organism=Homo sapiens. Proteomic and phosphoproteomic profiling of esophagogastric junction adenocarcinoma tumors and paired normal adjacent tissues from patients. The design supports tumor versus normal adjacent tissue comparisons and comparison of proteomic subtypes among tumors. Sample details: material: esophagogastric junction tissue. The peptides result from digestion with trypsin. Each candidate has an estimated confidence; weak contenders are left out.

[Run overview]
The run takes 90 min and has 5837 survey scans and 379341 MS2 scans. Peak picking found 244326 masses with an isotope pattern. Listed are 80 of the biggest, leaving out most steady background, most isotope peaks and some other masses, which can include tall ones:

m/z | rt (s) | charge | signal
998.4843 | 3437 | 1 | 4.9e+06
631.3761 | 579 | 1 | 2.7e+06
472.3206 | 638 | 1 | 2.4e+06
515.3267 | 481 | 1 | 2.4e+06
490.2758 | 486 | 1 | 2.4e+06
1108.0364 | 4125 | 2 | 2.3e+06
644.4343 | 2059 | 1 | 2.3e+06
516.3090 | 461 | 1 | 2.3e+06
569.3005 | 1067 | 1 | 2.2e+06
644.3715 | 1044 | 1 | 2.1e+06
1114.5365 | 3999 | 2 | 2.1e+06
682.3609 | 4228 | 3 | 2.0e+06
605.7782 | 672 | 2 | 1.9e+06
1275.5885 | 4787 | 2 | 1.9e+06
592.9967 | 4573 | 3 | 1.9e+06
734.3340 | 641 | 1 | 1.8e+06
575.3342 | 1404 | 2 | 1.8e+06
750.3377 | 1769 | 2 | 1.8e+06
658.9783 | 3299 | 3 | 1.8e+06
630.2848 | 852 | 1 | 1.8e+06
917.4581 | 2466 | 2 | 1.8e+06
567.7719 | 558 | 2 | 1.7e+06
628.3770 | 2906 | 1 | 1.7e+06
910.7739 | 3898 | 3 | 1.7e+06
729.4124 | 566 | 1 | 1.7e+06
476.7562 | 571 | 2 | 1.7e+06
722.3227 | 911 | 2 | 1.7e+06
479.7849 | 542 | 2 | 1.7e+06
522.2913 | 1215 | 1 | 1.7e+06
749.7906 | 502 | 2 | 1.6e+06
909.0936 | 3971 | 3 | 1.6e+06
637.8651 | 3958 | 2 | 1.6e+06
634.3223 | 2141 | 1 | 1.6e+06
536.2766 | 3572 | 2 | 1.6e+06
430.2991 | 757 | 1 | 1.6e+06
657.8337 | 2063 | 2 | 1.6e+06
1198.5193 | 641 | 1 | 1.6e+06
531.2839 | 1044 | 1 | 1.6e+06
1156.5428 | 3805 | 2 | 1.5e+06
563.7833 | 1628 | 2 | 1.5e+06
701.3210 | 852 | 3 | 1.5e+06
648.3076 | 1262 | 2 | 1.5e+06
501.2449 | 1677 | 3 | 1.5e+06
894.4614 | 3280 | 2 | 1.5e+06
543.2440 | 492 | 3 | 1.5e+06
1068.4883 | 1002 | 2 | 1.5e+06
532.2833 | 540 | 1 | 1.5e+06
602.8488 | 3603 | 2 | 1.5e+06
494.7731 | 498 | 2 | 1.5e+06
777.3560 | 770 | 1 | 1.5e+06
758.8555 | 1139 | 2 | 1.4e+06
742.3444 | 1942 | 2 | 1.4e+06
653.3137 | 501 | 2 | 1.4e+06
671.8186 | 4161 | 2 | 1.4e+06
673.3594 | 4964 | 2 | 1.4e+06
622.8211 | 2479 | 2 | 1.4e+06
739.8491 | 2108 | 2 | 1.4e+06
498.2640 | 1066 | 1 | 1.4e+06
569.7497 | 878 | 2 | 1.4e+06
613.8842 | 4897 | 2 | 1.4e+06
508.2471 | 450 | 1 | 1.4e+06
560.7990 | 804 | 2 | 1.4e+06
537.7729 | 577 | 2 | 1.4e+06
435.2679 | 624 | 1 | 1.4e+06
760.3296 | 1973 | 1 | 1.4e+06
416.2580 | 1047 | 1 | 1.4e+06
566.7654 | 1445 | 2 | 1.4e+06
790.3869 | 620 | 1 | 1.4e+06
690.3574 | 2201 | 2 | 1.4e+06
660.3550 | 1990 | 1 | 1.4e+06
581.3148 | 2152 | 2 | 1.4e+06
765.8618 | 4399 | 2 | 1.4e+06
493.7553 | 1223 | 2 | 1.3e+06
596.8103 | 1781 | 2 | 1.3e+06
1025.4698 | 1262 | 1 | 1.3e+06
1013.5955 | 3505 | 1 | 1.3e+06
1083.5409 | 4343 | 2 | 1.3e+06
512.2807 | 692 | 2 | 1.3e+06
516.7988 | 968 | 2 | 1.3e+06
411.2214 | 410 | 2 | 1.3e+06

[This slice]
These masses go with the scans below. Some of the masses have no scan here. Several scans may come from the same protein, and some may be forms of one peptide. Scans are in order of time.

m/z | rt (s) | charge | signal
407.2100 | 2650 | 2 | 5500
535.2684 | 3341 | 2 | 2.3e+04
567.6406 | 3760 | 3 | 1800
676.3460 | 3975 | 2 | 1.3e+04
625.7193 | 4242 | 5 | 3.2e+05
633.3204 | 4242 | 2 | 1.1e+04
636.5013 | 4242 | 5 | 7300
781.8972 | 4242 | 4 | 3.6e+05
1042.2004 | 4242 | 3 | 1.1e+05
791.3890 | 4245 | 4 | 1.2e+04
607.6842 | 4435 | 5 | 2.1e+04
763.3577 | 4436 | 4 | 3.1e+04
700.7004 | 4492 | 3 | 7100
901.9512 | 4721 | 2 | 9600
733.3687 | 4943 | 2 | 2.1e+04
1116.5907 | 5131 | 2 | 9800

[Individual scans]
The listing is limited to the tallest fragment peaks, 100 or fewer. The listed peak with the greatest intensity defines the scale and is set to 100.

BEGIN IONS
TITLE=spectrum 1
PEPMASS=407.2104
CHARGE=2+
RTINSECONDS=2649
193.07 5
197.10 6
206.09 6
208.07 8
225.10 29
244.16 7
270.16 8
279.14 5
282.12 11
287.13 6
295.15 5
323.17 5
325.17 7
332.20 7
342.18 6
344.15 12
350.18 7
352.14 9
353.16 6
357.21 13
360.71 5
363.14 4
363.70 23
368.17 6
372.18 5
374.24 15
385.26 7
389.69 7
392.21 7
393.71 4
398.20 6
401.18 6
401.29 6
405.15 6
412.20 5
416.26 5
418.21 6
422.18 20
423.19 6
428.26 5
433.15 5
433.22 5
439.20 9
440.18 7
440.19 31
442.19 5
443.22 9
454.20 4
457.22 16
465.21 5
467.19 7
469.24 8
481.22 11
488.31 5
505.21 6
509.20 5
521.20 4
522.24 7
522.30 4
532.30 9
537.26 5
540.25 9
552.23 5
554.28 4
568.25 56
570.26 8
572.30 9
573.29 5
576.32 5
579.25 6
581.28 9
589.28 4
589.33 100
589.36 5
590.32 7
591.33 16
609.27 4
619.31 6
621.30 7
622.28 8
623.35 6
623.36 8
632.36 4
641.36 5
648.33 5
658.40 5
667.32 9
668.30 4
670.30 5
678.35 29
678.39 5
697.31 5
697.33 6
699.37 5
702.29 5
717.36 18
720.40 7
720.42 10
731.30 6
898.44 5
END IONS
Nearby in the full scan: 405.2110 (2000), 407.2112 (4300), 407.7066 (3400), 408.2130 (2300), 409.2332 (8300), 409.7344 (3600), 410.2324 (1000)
Sequence: SHGSAQVK
Estimated probability: 99%
Competing matches: none
What each peak is:
374.24,y3
532.30,y5
589.33,y6
363.70,y7(2+)
225.10,b2
282.12,b3
440.19,b5
568.25,b6
667.32,b7
357.21,y3-NH3
428.26,y4-NH3
572.30,y6-NH3
422.18,b5-H2O
540.25,a6
287.13,internal SAQ
353.16,internal HGSA

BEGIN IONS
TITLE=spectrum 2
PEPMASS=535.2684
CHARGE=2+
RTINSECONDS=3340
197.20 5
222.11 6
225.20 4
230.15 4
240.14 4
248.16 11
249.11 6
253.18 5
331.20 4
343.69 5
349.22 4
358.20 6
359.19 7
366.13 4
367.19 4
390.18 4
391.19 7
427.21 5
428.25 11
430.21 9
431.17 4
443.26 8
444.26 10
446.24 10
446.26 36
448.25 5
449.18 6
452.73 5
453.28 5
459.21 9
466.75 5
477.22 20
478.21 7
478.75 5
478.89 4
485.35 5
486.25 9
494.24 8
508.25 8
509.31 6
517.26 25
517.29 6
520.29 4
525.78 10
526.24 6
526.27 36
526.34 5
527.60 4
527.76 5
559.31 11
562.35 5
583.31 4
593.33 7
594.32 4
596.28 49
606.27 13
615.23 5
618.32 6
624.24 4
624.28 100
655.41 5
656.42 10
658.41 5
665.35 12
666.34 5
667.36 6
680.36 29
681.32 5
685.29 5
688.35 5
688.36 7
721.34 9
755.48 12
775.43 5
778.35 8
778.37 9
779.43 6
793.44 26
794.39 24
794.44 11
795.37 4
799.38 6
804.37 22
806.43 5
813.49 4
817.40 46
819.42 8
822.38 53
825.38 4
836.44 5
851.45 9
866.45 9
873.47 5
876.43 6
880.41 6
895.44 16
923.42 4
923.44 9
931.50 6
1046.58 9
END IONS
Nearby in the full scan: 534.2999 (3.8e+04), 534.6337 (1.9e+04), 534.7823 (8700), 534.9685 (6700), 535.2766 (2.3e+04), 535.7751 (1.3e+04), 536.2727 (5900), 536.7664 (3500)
Sequence: unassigned

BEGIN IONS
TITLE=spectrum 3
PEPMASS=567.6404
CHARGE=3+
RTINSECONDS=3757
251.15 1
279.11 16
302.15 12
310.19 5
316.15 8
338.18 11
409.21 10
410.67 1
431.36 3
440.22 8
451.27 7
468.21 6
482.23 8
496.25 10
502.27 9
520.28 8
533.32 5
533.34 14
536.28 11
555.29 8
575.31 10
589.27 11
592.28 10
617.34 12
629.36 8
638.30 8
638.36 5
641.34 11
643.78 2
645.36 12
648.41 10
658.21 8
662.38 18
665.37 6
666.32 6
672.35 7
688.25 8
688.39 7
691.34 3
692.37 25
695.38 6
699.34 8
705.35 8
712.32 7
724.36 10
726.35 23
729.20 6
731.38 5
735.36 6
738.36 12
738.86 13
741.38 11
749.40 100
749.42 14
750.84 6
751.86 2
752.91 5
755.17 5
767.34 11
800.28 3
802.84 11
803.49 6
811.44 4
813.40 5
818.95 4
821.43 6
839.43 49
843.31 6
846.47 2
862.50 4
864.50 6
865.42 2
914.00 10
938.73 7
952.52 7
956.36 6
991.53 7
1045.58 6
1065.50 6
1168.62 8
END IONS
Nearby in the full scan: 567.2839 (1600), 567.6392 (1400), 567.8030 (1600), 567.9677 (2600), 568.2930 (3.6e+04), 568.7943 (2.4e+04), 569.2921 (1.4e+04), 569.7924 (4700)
Sequence: ISHLPSGFLSEVSSLK
Estimated probability: 90%
Competing matches: none
What each peak is:
533.32,y5
662.38,y6
749.40,y7
338.18,b3
451.27,b4
692.37,b7
839.43,b8
952.52,b9
520.28,b10(2+)
731.38,y7-H2O
991.53,y9-H2O
617.34,b6-H2O
821.43,b8-H2O
310.19,a3
811.44,a8

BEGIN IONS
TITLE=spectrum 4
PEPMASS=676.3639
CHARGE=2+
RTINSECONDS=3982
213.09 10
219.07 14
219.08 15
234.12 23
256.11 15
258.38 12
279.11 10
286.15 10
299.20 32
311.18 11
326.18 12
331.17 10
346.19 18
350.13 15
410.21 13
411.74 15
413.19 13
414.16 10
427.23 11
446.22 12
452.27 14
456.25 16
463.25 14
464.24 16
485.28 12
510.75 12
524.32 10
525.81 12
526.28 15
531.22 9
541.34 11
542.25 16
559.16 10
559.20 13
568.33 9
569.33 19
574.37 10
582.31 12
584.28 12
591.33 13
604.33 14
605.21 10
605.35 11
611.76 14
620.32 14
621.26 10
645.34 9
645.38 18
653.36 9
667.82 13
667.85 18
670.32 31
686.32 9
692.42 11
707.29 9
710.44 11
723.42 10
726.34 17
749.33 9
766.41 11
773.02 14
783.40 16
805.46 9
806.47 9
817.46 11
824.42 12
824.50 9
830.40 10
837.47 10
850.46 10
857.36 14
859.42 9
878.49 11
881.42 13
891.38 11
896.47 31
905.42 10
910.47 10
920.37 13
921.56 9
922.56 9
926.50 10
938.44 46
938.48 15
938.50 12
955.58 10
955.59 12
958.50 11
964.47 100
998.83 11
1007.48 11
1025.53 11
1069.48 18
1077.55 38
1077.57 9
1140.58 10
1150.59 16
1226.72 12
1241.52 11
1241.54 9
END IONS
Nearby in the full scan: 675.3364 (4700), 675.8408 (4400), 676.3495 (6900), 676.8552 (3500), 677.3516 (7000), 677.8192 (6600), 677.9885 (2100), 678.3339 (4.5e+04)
Sequence: LGGVELLQDTLGH
Estimated probability: 90%
Competing matches: none
What each peak is:
213.09,y2
326.18,y3
427.23,y4
542.25,y5
670.32,y6
783.40,y7
896.47,y8
1025.53,y9
456.25,b5
569.33,b6
582.31,y11-H2O(2+)
667.85,prec-NH3(2+)

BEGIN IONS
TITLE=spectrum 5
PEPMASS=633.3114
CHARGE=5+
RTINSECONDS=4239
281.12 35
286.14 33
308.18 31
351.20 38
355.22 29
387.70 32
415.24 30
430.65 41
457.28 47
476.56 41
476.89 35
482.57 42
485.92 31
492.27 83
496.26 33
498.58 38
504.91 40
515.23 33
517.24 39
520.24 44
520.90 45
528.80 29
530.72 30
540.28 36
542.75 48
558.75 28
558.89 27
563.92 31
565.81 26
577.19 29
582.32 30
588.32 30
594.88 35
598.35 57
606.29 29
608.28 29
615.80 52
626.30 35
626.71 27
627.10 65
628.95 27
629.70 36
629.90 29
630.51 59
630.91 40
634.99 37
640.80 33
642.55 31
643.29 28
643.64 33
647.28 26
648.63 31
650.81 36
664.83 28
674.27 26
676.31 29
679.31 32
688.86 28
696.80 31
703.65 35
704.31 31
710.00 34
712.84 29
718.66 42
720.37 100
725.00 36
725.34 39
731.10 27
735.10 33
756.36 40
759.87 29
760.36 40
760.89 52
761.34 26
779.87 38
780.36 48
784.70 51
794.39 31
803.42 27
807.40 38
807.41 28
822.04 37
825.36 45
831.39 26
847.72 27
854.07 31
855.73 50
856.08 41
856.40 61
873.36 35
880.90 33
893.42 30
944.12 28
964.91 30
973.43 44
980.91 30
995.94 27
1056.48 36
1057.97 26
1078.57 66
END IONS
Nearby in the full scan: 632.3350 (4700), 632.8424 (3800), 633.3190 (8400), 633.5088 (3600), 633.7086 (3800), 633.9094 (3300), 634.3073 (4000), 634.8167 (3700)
Sequence: KVADALTNAVAHVDDMPNALSALSDLHAHK, carrying a potassium ion in place of a proton (+37.956 Da) at an undetermined site
Estimated probability: 40%
Competing matches: none
What each peak is:
492.27,y4
720.37,y6
807.41,y7
496.26,y9(2+)
1078.57,y10
688.86,y13(2+)
703.65,y19(3+)
760.36,y21(3+)
822.04,y23(3+)
855.73,y24(3+)
893.42,y25(3+)
598.35,b6
779.87,b15(2+)
520.24,b15(3+)
563.92,b16(3+)
588.32,y5-NH3
794.39,y15-NH3(2+)
629.70,prec-H2O(5+)
629.90,prec-NH3(5+)
780.36,b15(2+)+i

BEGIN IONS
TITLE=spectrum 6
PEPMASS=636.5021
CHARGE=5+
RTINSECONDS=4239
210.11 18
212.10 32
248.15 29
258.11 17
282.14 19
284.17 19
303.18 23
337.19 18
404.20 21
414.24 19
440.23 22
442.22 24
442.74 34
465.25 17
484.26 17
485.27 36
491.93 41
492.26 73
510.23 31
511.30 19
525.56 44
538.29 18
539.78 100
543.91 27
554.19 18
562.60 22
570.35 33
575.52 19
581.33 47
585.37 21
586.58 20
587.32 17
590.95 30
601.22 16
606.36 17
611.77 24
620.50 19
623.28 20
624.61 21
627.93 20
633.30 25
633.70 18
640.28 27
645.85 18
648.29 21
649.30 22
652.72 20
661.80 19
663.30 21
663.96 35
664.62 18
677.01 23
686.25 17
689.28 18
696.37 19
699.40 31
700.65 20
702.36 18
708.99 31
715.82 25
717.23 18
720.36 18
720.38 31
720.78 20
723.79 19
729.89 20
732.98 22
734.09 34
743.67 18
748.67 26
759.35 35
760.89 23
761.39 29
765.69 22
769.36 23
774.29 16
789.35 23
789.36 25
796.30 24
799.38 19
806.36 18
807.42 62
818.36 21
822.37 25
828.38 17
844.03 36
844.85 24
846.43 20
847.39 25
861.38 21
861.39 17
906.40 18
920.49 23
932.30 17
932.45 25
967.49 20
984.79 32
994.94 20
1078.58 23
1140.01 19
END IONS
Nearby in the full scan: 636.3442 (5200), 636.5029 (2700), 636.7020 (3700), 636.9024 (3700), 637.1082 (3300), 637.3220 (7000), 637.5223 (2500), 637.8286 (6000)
Sequence: KVADALTNAVAHVDDM(ox)PNALSALSDLHAHK and a calcium ion in place of two protons (+37.947 Da), position not fixed by the fragments
Estimated probability: 80%
Competing matches: KVADALTNAVAHVDDMP(ox)NALSALSDLHAHK, carrying a calcium ion in place of two protons (+37.947 Da) at an undetermined site 5%
The doubt is over which residue is modified.
What each peak is, assuming the first:
284.17,y2
492.26,y4
303.18,y5(2+)
720.38,y6
807.42,y7
404.20,y7(2+)
920.49,y8
1078.58,y10
539.78,y10(2+)
491.93,y14(3+)
708.99,y19(3+)
765.69,y21(3+)
789.36,y22(3+)
414.24,b4
485.27,b5
699.40,b7
442.74,b9(2+)
645.85,b13(2+)
663.30,b19(3+)
702.36,y6-H2O
581.33,b6-NH3
587.32,b12-H2O(2+)
844.85,b16-NH3(2+)

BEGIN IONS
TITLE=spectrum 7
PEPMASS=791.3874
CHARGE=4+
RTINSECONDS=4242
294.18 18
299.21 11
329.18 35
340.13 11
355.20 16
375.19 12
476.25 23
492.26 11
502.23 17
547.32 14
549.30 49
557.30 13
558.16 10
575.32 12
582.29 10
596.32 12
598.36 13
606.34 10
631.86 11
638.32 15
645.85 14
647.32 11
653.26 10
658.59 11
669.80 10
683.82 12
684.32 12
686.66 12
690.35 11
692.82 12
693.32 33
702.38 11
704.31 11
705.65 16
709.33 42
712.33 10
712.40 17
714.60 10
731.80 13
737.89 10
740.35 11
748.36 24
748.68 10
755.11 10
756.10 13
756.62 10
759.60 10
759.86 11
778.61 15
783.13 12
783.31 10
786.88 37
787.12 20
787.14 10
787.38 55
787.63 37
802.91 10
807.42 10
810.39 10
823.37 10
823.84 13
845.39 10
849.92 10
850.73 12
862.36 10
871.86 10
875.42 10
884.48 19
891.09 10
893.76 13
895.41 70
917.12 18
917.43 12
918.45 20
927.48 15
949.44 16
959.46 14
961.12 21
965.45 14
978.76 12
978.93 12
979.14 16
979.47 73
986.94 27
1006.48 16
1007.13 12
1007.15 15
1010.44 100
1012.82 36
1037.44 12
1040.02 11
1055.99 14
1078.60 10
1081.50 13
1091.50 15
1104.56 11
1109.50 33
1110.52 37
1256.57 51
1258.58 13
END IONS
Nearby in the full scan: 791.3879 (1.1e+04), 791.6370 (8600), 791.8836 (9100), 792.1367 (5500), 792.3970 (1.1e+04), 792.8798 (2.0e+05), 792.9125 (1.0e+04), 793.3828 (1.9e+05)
Sequence: no reliable match

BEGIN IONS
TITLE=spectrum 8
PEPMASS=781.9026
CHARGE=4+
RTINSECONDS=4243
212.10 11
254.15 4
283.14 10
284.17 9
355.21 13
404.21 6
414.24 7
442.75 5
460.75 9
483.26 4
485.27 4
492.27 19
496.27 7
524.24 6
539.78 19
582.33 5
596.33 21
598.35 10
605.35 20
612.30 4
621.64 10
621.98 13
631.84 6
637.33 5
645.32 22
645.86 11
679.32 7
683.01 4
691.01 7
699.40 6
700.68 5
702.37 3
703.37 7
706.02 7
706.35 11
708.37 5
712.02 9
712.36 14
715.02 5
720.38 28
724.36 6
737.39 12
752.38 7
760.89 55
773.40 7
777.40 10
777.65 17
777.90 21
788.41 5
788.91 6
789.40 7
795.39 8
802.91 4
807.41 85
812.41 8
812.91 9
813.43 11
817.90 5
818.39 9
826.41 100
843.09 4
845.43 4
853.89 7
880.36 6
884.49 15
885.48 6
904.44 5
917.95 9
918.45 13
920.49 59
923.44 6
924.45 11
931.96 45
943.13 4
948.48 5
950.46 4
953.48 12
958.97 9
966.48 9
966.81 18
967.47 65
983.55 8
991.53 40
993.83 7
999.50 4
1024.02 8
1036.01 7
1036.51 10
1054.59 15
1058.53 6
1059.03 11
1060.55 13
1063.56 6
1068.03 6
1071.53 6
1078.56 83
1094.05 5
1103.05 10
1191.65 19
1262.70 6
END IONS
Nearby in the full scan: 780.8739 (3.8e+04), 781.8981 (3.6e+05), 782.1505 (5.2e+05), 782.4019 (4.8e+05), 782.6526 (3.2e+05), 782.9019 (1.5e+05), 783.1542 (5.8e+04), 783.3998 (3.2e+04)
Sequence: KVADALTNAVAHVDDMPNALSALSDLHAHK
Estimated probability: 99%
Competing matches: none
What each peak is:
284.17,y2
355.21,y3
492.27,y4
605.35,y5
720.38,y6
807.41,y7
404.21,y7(2+)
920.49,y8
460.75,y8(2+)
991.53,y9
496.27,y9(2+)
1078.56,y10
539.78,y10(2+)
1262.70,y12
631.84,y12(2+)
737.39,y14(2+)
802.91,y15(2+)
917.95,y17(2+)
612.30,y17(3+)
1036.01,y19(2+)
691.01,y19(3+)
1071.53,y20(2+)
843.09,y24(3+)
966.48,y28(3+)
999.50,y29(3+)
414.24,b4
485.27,b5
598.35,b6
699.40,b7
884.49,b9
442.75,b9(2+)
983.55,b10
1054.59,b11
1191.65,b12
596.33,b12(2+)
645.86,b13(2+)
703.37,b14(2+)
760.89,b15(2+)
826.41,b16(2+)
931.96,b18(2+)
621.64,b18(3+)
967.47,b19(2+)
645.32,b19(3+)
1024.02,b20(2+)
683.01,b20(3+)
712.02,b21(3+)
1103.05,b22(2+)
773.40,b23(3+)
702.37,y6-H2O
789.40,y7-H2O
1060.55,y10-H2O
752.38,b15-NH3(2+)
817.90,b16-NH3(2+)
923.44,b18-NH3(2+)
958.97,b19-NH3(2+)
1058.53,b21-H2O(2+)
1094.05,b22-H2O(2+)
777.40,prec-H2O(4+)
777.65,prec-NH3(4+)
212.10,internal PN
283.14,internal PNA
483.26,internal PNALS
621.98,b18(3+)+i
712.36,b21(3+)+i
777.90,prec-NH3(4+)+i
918.45,y17(2+)+i
966.81,y28(3+)+i
1036.51,y19(2+)+i
1059.03,b21-H2O(2+)+i

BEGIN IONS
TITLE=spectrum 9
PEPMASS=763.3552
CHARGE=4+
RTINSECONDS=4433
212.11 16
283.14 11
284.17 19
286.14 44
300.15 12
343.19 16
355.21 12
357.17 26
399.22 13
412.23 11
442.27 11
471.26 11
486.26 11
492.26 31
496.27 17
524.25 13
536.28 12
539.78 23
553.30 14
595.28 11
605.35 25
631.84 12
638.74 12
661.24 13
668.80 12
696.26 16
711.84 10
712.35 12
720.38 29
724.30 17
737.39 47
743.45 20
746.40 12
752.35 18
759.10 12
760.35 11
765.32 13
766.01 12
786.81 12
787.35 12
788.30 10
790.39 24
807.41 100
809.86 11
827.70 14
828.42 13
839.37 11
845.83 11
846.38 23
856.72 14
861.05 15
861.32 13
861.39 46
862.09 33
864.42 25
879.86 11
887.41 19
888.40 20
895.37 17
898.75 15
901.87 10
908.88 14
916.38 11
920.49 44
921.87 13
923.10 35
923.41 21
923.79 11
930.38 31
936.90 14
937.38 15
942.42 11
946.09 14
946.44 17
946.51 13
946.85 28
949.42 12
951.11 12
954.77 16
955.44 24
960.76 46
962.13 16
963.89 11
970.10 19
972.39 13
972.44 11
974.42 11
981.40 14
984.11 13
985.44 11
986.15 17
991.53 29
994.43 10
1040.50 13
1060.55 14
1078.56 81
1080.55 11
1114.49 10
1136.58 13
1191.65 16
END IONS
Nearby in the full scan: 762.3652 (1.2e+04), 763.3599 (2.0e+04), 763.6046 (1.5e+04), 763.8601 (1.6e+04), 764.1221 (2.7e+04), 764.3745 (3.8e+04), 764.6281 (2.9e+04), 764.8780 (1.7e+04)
Against scan 8, the neutral mass is about 74.19 Da lighter. The peaks in common include scan 8's y7, y8, y9, y9(2+), y10, y10(2+), y12(2+) and y14(2+). Moved by the same mass, divided by the ion's charge: that scan's b19(2+) to 930.38 (b18(2+) here).
Sequence: VADALTNAVAHVDDM(ox)PNALSALSDLHAHK plus a calcium ion in place of two protons (+37.947 Da), site not determined
Estimated probability: 90%
Competing matches: none
What each peak is:
284.17,y2
355.21,y3
492.26,y4
605.35,y5
720.38,y6
807.41,y7
920.49,y8
991.53,y9
496.27,y9(2+)
1078.56,y10
539.78,y10(2+)
1191.65,y11
631.84,y12(2+)
737.39,y14(2+)
887.41,y16(2+)
994.43,y18(2+)
861.05,y24(3+)
898.75,y25(3+)
960.76,y27(3+)
286.14,b3
357.17,b4
930.38,b18(2+)
923.10,b27(3+)
790.39,y7-NH3
1060.55,y10-H2O
985.44,y18-H2O(2+)
553.30,b6-H2O
921.87,b18-NH3(2+)
759.10,prec-NH3(4+)
283.14,internal PNA
343.19,internal ALSA
861.39,y24(3+)+i

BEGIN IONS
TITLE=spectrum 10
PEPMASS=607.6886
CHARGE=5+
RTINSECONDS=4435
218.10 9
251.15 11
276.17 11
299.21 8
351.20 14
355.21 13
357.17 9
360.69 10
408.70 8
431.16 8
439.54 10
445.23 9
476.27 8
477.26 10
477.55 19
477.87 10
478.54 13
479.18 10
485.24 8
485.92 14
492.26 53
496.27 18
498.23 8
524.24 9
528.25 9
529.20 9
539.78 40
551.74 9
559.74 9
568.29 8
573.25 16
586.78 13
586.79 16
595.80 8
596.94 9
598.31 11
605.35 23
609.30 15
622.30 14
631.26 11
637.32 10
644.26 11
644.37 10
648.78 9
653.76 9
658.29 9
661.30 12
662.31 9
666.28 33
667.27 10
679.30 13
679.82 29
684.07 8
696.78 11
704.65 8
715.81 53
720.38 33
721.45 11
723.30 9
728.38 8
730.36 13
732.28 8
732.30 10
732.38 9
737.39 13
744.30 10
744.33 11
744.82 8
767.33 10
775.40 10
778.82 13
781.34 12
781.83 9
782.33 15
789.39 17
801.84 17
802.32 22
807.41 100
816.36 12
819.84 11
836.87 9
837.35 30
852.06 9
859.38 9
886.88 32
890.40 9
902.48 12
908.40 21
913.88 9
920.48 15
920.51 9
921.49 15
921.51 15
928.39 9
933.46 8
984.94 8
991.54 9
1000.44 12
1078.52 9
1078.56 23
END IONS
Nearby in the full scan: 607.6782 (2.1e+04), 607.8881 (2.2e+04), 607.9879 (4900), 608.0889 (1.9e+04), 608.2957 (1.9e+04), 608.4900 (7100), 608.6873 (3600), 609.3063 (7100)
Sequence: VADALTNAVAHVDDMPNALSALSDLHAHK and a calcium ion in place of two protons (+37.947 Da), position not fixed by the fragments
Estimated probability: 40%
Competing matches: none
What each peak is:
355.21,y3
492.26,y4
605.35,y5
720.38,y6
360.69,y6(2+)
807.41,y7
920.48,y8
991.54,y9
496.27,y9(2+)
1078.56,y10
539.78,y10(2+)
737.39,y14(2+)
723.30,b7
658.29,b13(2+)
715.81,b14(2+)
781.34,b15(2+)
886.88,b17(2+)
789.39,y7-H2O
902.48,y8-H2O
728.38,y14-H2O(2+)
913.88,b18-NH3(2+)
921.49,y8+i

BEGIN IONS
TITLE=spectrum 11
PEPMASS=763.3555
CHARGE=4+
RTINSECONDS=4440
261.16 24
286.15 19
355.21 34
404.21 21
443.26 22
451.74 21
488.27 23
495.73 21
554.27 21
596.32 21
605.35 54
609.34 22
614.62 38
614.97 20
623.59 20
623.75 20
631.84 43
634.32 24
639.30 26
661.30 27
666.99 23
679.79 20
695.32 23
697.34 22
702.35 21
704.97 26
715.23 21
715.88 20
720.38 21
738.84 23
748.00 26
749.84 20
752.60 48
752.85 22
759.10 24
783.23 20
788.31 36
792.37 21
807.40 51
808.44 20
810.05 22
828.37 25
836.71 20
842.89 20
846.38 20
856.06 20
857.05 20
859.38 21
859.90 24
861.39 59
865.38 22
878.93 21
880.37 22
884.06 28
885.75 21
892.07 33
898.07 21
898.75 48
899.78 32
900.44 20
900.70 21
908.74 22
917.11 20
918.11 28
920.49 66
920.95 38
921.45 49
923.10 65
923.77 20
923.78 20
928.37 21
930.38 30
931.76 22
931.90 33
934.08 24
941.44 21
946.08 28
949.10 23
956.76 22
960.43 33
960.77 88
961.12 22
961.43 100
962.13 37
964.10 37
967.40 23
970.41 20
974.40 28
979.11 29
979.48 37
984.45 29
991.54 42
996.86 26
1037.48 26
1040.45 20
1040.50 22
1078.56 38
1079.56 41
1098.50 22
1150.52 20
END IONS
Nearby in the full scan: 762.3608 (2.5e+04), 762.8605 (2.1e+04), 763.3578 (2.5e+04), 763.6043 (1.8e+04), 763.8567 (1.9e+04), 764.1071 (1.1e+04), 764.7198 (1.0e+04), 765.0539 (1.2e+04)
Same precursor as scan 9 and at about the same time. A modification may sit on another residue here, which would move the fragments between the two sites. Shared peaks include scan 9's y6, y7, y8, y9, y10, y12(2+), y25(3+) and y27(3+).
Sequence: VADALTNAVAHVDDM(ox)PNALSALSDLHAHK, carrying a calcium ion in place of two protons (+37.947 Da) at an undetermined site
Estimated probability: 80%
Competing matches: VADALTNAVAHVDDMP(ox)NALSALSDLHAHK plus a calcium ion in place of two protons (+37.947 Da), site not determined 5%
The doubt is over which residue is modified.
What each peak is, assuming the first:
355.21,y3
605.35,y5
720.38,y6
807.40,y7
404.21,y7(2+)
920.49,y8
991.54,y9
1078.56,y10
596.32,y11(2+)
631.84,y12(2+)
1098.50,y20(2+)
898.75,y25(3+)
960.77,y27(3+)
984.45,y28(3+)
930.38,b18(2+)
923.10,b27(3+)
702.35,y6-H2O
451.74,y8-H2O(2+)
859.90,y16-NH3(2+)
759.10,prec-NH3(4+)
1079.56,y10+i

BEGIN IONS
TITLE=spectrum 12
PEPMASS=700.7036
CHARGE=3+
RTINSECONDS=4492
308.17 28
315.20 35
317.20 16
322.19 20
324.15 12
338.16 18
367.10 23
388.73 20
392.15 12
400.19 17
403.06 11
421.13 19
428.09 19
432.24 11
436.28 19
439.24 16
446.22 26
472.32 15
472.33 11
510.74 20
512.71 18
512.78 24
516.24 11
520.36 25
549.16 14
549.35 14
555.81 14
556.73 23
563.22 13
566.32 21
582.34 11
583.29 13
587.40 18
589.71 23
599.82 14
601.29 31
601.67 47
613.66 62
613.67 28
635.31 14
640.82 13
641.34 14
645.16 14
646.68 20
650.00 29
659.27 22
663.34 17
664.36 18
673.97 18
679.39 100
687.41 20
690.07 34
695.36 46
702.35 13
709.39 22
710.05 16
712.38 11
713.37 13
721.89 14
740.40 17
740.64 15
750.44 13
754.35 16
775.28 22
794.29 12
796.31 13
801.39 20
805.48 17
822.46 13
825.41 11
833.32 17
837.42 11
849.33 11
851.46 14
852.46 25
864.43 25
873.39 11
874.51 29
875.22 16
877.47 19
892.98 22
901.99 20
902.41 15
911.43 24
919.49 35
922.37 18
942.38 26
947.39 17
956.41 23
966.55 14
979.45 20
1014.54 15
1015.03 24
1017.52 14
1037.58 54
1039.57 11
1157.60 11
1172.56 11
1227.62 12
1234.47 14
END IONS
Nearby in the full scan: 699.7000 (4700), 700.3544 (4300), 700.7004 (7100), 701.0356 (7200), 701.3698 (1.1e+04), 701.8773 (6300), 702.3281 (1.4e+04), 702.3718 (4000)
Sequence: YVHGIAVHWYLDFLAPAK
Estimated probability: 90%
Competing matches: none
What each peak is:
315.20,y3
874.51,y8
1037.58,y9
822.46,y14(2+)
919.49,y16(2+)
400.19,b3
641.34,b6
740.40,b7
877.47,b8
439.24,b8(2+)
801.39,b13(2+)

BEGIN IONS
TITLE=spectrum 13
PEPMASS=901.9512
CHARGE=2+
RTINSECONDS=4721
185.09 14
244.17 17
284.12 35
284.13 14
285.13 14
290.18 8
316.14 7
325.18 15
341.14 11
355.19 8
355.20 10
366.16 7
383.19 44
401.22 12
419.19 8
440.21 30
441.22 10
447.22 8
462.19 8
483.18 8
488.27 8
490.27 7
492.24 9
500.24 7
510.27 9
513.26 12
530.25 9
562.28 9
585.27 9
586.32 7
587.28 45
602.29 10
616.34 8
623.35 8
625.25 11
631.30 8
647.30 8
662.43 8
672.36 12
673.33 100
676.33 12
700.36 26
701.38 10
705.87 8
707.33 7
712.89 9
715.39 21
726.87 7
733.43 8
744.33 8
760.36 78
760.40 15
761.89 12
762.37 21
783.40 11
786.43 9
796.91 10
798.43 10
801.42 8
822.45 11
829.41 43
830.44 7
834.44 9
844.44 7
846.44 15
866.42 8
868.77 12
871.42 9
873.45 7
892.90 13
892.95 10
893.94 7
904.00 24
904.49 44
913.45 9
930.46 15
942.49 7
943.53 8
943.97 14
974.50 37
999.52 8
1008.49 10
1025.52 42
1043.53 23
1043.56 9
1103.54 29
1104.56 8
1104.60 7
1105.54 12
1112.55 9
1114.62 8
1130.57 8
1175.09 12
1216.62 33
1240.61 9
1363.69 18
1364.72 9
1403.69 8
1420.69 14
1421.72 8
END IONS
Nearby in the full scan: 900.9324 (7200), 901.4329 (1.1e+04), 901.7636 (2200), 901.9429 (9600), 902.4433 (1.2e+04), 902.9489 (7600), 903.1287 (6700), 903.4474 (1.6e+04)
Sequence: DPAVGFLETISPGYSIH
Estimated probability: 99%
Competing matches: none
What each peak is:
673.33,y6
760.36,y7
873.45,y8
974.50,y9
1103.54,y10
1216.62,y11
1363.69,y12
1420.69,y13
760.40,y14(2+)
844.44,y16(2+)
284.12,b3
383.19,b4
440.21,b5
587.28,b6
700.36,b7
829.41,b8
930.46,b9
1043.53,b10
1130.57,b11
1025.52,b10-H2O
1112.55,b11-H2O
185.09,a2
355.20,a4
892.95,prec-H2O(2+)
447.22,internal GFLE

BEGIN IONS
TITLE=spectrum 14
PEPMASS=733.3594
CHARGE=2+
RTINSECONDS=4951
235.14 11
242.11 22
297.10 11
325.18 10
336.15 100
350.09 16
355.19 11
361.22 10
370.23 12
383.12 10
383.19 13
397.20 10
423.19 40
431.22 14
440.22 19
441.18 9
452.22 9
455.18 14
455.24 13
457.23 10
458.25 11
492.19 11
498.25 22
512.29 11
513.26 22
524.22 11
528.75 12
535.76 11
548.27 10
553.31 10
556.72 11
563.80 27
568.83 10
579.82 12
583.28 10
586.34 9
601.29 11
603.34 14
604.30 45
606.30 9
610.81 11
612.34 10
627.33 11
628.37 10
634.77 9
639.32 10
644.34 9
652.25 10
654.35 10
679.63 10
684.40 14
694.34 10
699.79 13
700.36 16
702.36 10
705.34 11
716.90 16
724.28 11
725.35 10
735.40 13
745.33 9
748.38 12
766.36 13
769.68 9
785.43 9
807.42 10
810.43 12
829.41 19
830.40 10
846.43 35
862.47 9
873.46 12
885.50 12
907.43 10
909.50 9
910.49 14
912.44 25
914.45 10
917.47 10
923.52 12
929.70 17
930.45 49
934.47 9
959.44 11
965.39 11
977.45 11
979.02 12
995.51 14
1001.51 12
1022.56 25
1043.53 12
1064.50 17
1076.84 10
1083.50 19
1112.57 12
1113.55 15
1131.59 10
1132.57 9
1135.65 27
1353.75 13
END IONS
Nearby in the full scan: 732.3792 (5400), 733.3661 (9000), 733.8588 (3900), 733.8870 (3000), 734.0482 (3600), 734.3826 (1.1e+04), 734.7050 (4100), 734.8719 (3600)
Relative to scan 13, this peptide measures about 337.18 Da lighter. Shared peaks include that scan's b4, b5, b7, b8, b9 and b10. Moved by the same mass: scan 13's y6 to 336.15 (y3 here), y7 to 423.19 (y4 here), y10 to 766.36 (y7 here).
Sequence: DPAVGFLETISPGY
Estimated probability: 99%
Competing matches: none
What each peak is:
336.15,y3
423.19,y4
766.36,y7
383.19,b4
440.22,b5
700.36,b7
829.41,b8
930.45,b9
1043.53,b10
912.44,b9-H2O
1112.57,b11-H2O
242.11,internal SPG

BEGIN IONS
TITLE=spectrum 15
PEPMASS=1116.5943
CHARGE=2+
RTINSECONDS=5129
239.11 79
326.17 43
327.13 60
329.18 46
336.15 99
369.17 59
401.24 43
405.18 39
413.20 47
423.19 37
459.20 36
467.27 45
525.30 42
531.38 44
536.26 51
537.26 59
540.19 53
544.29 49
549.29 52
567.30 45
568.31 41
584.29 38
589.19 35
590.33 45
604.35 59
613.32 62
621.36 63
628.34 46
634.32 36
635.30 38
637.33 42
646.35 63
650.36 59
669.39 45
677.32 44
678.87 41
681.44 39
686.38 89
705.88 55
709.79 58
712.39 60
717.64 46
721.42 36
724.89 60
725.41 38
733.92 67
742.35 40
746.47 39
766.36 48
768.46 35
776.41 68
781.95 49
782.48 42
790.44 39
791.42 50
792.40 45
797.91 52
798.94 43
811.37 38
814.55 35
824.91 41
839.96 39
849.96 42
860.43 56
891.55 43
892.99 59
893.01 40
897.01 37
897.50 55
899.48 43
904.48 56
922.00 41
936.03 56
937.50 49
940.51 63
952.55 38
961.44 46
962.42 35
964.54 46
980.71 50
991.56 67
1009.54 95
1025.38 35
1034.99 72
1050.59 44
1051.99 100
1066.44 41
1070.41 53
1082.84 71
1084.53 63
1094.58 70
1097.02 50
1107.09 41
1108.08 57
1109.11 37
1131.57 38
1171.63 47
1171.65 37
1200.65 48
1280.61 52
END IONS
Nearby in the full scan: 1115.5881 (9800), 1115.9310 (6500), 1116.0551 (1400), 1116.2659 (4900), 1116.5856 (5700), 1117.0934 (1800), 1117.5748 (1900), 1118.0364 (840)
Sequence: DVPLTIKDPAVGFLETISPGY
Estimated probability: 45%
Competing matches: none
What each peak is:
239.11,y2
336.15,y3
423.19,y4
637.33,y6
766.36,y7
904.48,y17(2+)
1009.54,y19(2+)
1050.59,b10
733.92,b14(2+)
405.18,y4-H2O
621.36,b6-H2O
725.41,b14-NH3(2+)
839.96,b16-H2O(2+)
940.51,b18-NH3(2+)
1108.08,prec-NH3(2+)

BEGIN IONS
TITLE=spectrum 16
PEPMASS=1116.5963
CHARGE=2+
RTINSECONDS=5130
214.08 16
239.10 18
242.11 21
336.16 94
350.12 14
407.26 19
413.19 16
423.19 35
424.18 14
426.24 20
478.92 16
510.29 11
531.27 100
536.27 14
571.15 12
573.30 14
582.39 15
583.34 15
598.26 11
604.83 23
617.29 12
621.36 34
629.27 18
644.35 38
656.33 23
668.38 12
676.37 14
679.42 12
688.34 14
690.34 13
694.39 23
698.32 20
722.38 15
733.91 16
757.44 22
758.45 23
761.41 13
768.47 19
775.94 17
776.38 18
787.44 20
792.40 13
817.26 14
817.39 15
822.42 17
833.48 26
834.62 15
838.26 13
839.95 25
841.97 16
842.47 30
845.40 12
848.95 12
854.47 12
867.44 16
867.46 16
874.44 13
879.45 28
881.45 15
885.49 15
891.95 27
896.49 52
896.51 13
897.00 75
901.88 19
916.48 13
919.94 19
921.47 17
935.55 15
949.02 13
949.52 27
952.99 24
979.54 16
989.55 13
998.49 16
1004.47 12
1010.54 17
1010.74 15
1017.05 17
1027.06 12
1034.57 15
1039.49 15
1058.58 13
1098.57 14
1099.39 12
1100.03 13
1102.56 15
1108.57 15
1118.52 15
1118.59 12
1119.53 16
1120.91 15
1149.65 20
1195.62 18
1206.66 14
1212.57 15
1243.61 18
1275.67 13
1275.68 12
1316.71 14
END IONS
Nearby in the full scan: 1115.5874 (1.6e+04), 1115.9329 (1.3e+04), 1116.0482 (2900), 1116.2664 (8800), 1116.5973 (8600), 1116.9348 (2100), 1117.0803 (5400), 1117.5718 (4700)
Relative to scan 14, this peptide measures about 766.47 Da heavier. Recurring here: scan 14's y3 and y4. Shifted by that mass: that scan's b4 to 1149.65 (b11 here).
Sequence: DVPLTIKDPAVGFLETISPGY
Estimated probability: 65%
Competing matches: none
What each peak is:
336.16,y3
423.19,y4
536.27,y5
879.45,y8
979.54,b9
1149.65,b11
1206.66,b12
733.91,b14(2+)
848.95,b16(2+)
949.02,b18(2+)
621.36,b6-H2O
839.95,b16-H2O(2+)
897.00,b17-NH3(2+)
1017.05,b20-H2O(2+)
242.11,internal SPG
949.52,b18(2+)+i

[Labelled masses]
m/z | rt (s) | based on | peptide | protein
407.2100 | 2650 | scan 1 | SHGSAQVK | HBA1 (or a close relative)
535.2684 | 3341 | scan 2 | no label | -
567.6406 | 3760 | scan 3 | ISHLPSGFLSEVSSLK | TLR8
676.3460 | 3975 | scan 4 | LGGVELLQDTLGH | ZHX2
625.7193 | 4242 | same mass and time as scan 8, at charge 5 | KVADALTNAVAHVDDMPNALSALSDLHAHK | HBA1 (or a close relative)
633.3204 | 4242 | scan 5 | KVADALTNAVAHVDDMPNALSALSDLHAHK + a potassium ion in place of a proton (+37.956 Da) (site open) (only a guess) | HBA1 (or a close relative), if the peptide is right
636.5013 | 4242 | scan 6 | KVADALTNAVAHVDDM(ox)PNALSALSDLHAHK + a calcium ion in place of two protons (+37.947 Da) (site open) (site uncertain) | HBA1 (or a close relative)
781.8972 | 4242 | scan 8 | KVADALTNAVAHVDDMPNALSALSDLHAHK | HBA1 (or a close relative)
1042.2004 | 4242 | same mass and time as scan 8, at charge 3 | KVADALTNAVAHVDDMPNALSALSDLHAHK | HBA1 (or a close relative)
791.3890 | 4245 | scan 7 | no label | -
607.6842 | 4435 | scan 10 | VADALTNAVAHVDDMPNALSALSDLHAHK and a calcium ion in place of two protons (+37.947 Da), position not fixed by the fragments (only a guess) | HBA1 (or a close relative), if the peptide is right
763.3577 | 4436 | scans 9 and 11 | VADALTNAVAHVDDM(ox)PNALSALSDLHAHK plus a calcium ion in place of two protons (+37.947 Da), site not determined | HBA1 (or a close relative)
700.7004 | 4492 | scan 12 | YVHGIAVHWYLDFLAPAK | GBA1
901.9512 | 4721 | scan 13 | DPAVGFLETISPGYSIH | GBA1
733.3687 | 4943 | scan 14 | DPAVGFLETISPGY | GBA1
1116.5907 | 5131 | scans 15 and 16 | DVPLTIKDPAVGFLETISPGY (uncertain) | GBA1, if the peptide is right

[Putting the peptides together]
- Scans 1, 6, 8, 9 and 11: 3 peptides of Hemoglobin subunit alpha (HBA1, P69905). These scans cover residues 50-57 and 62-91 of its 142 residues. Scans 5 and 10 may belong here too.
- Scans 12, 13 and 14: 3 peptides of Lysosomal acid glucosylceramidase (GBA1, P04062). These scans cover residues 343-360 and 513-529 of its 536 residues. Scans 15 and 16 may belong here too.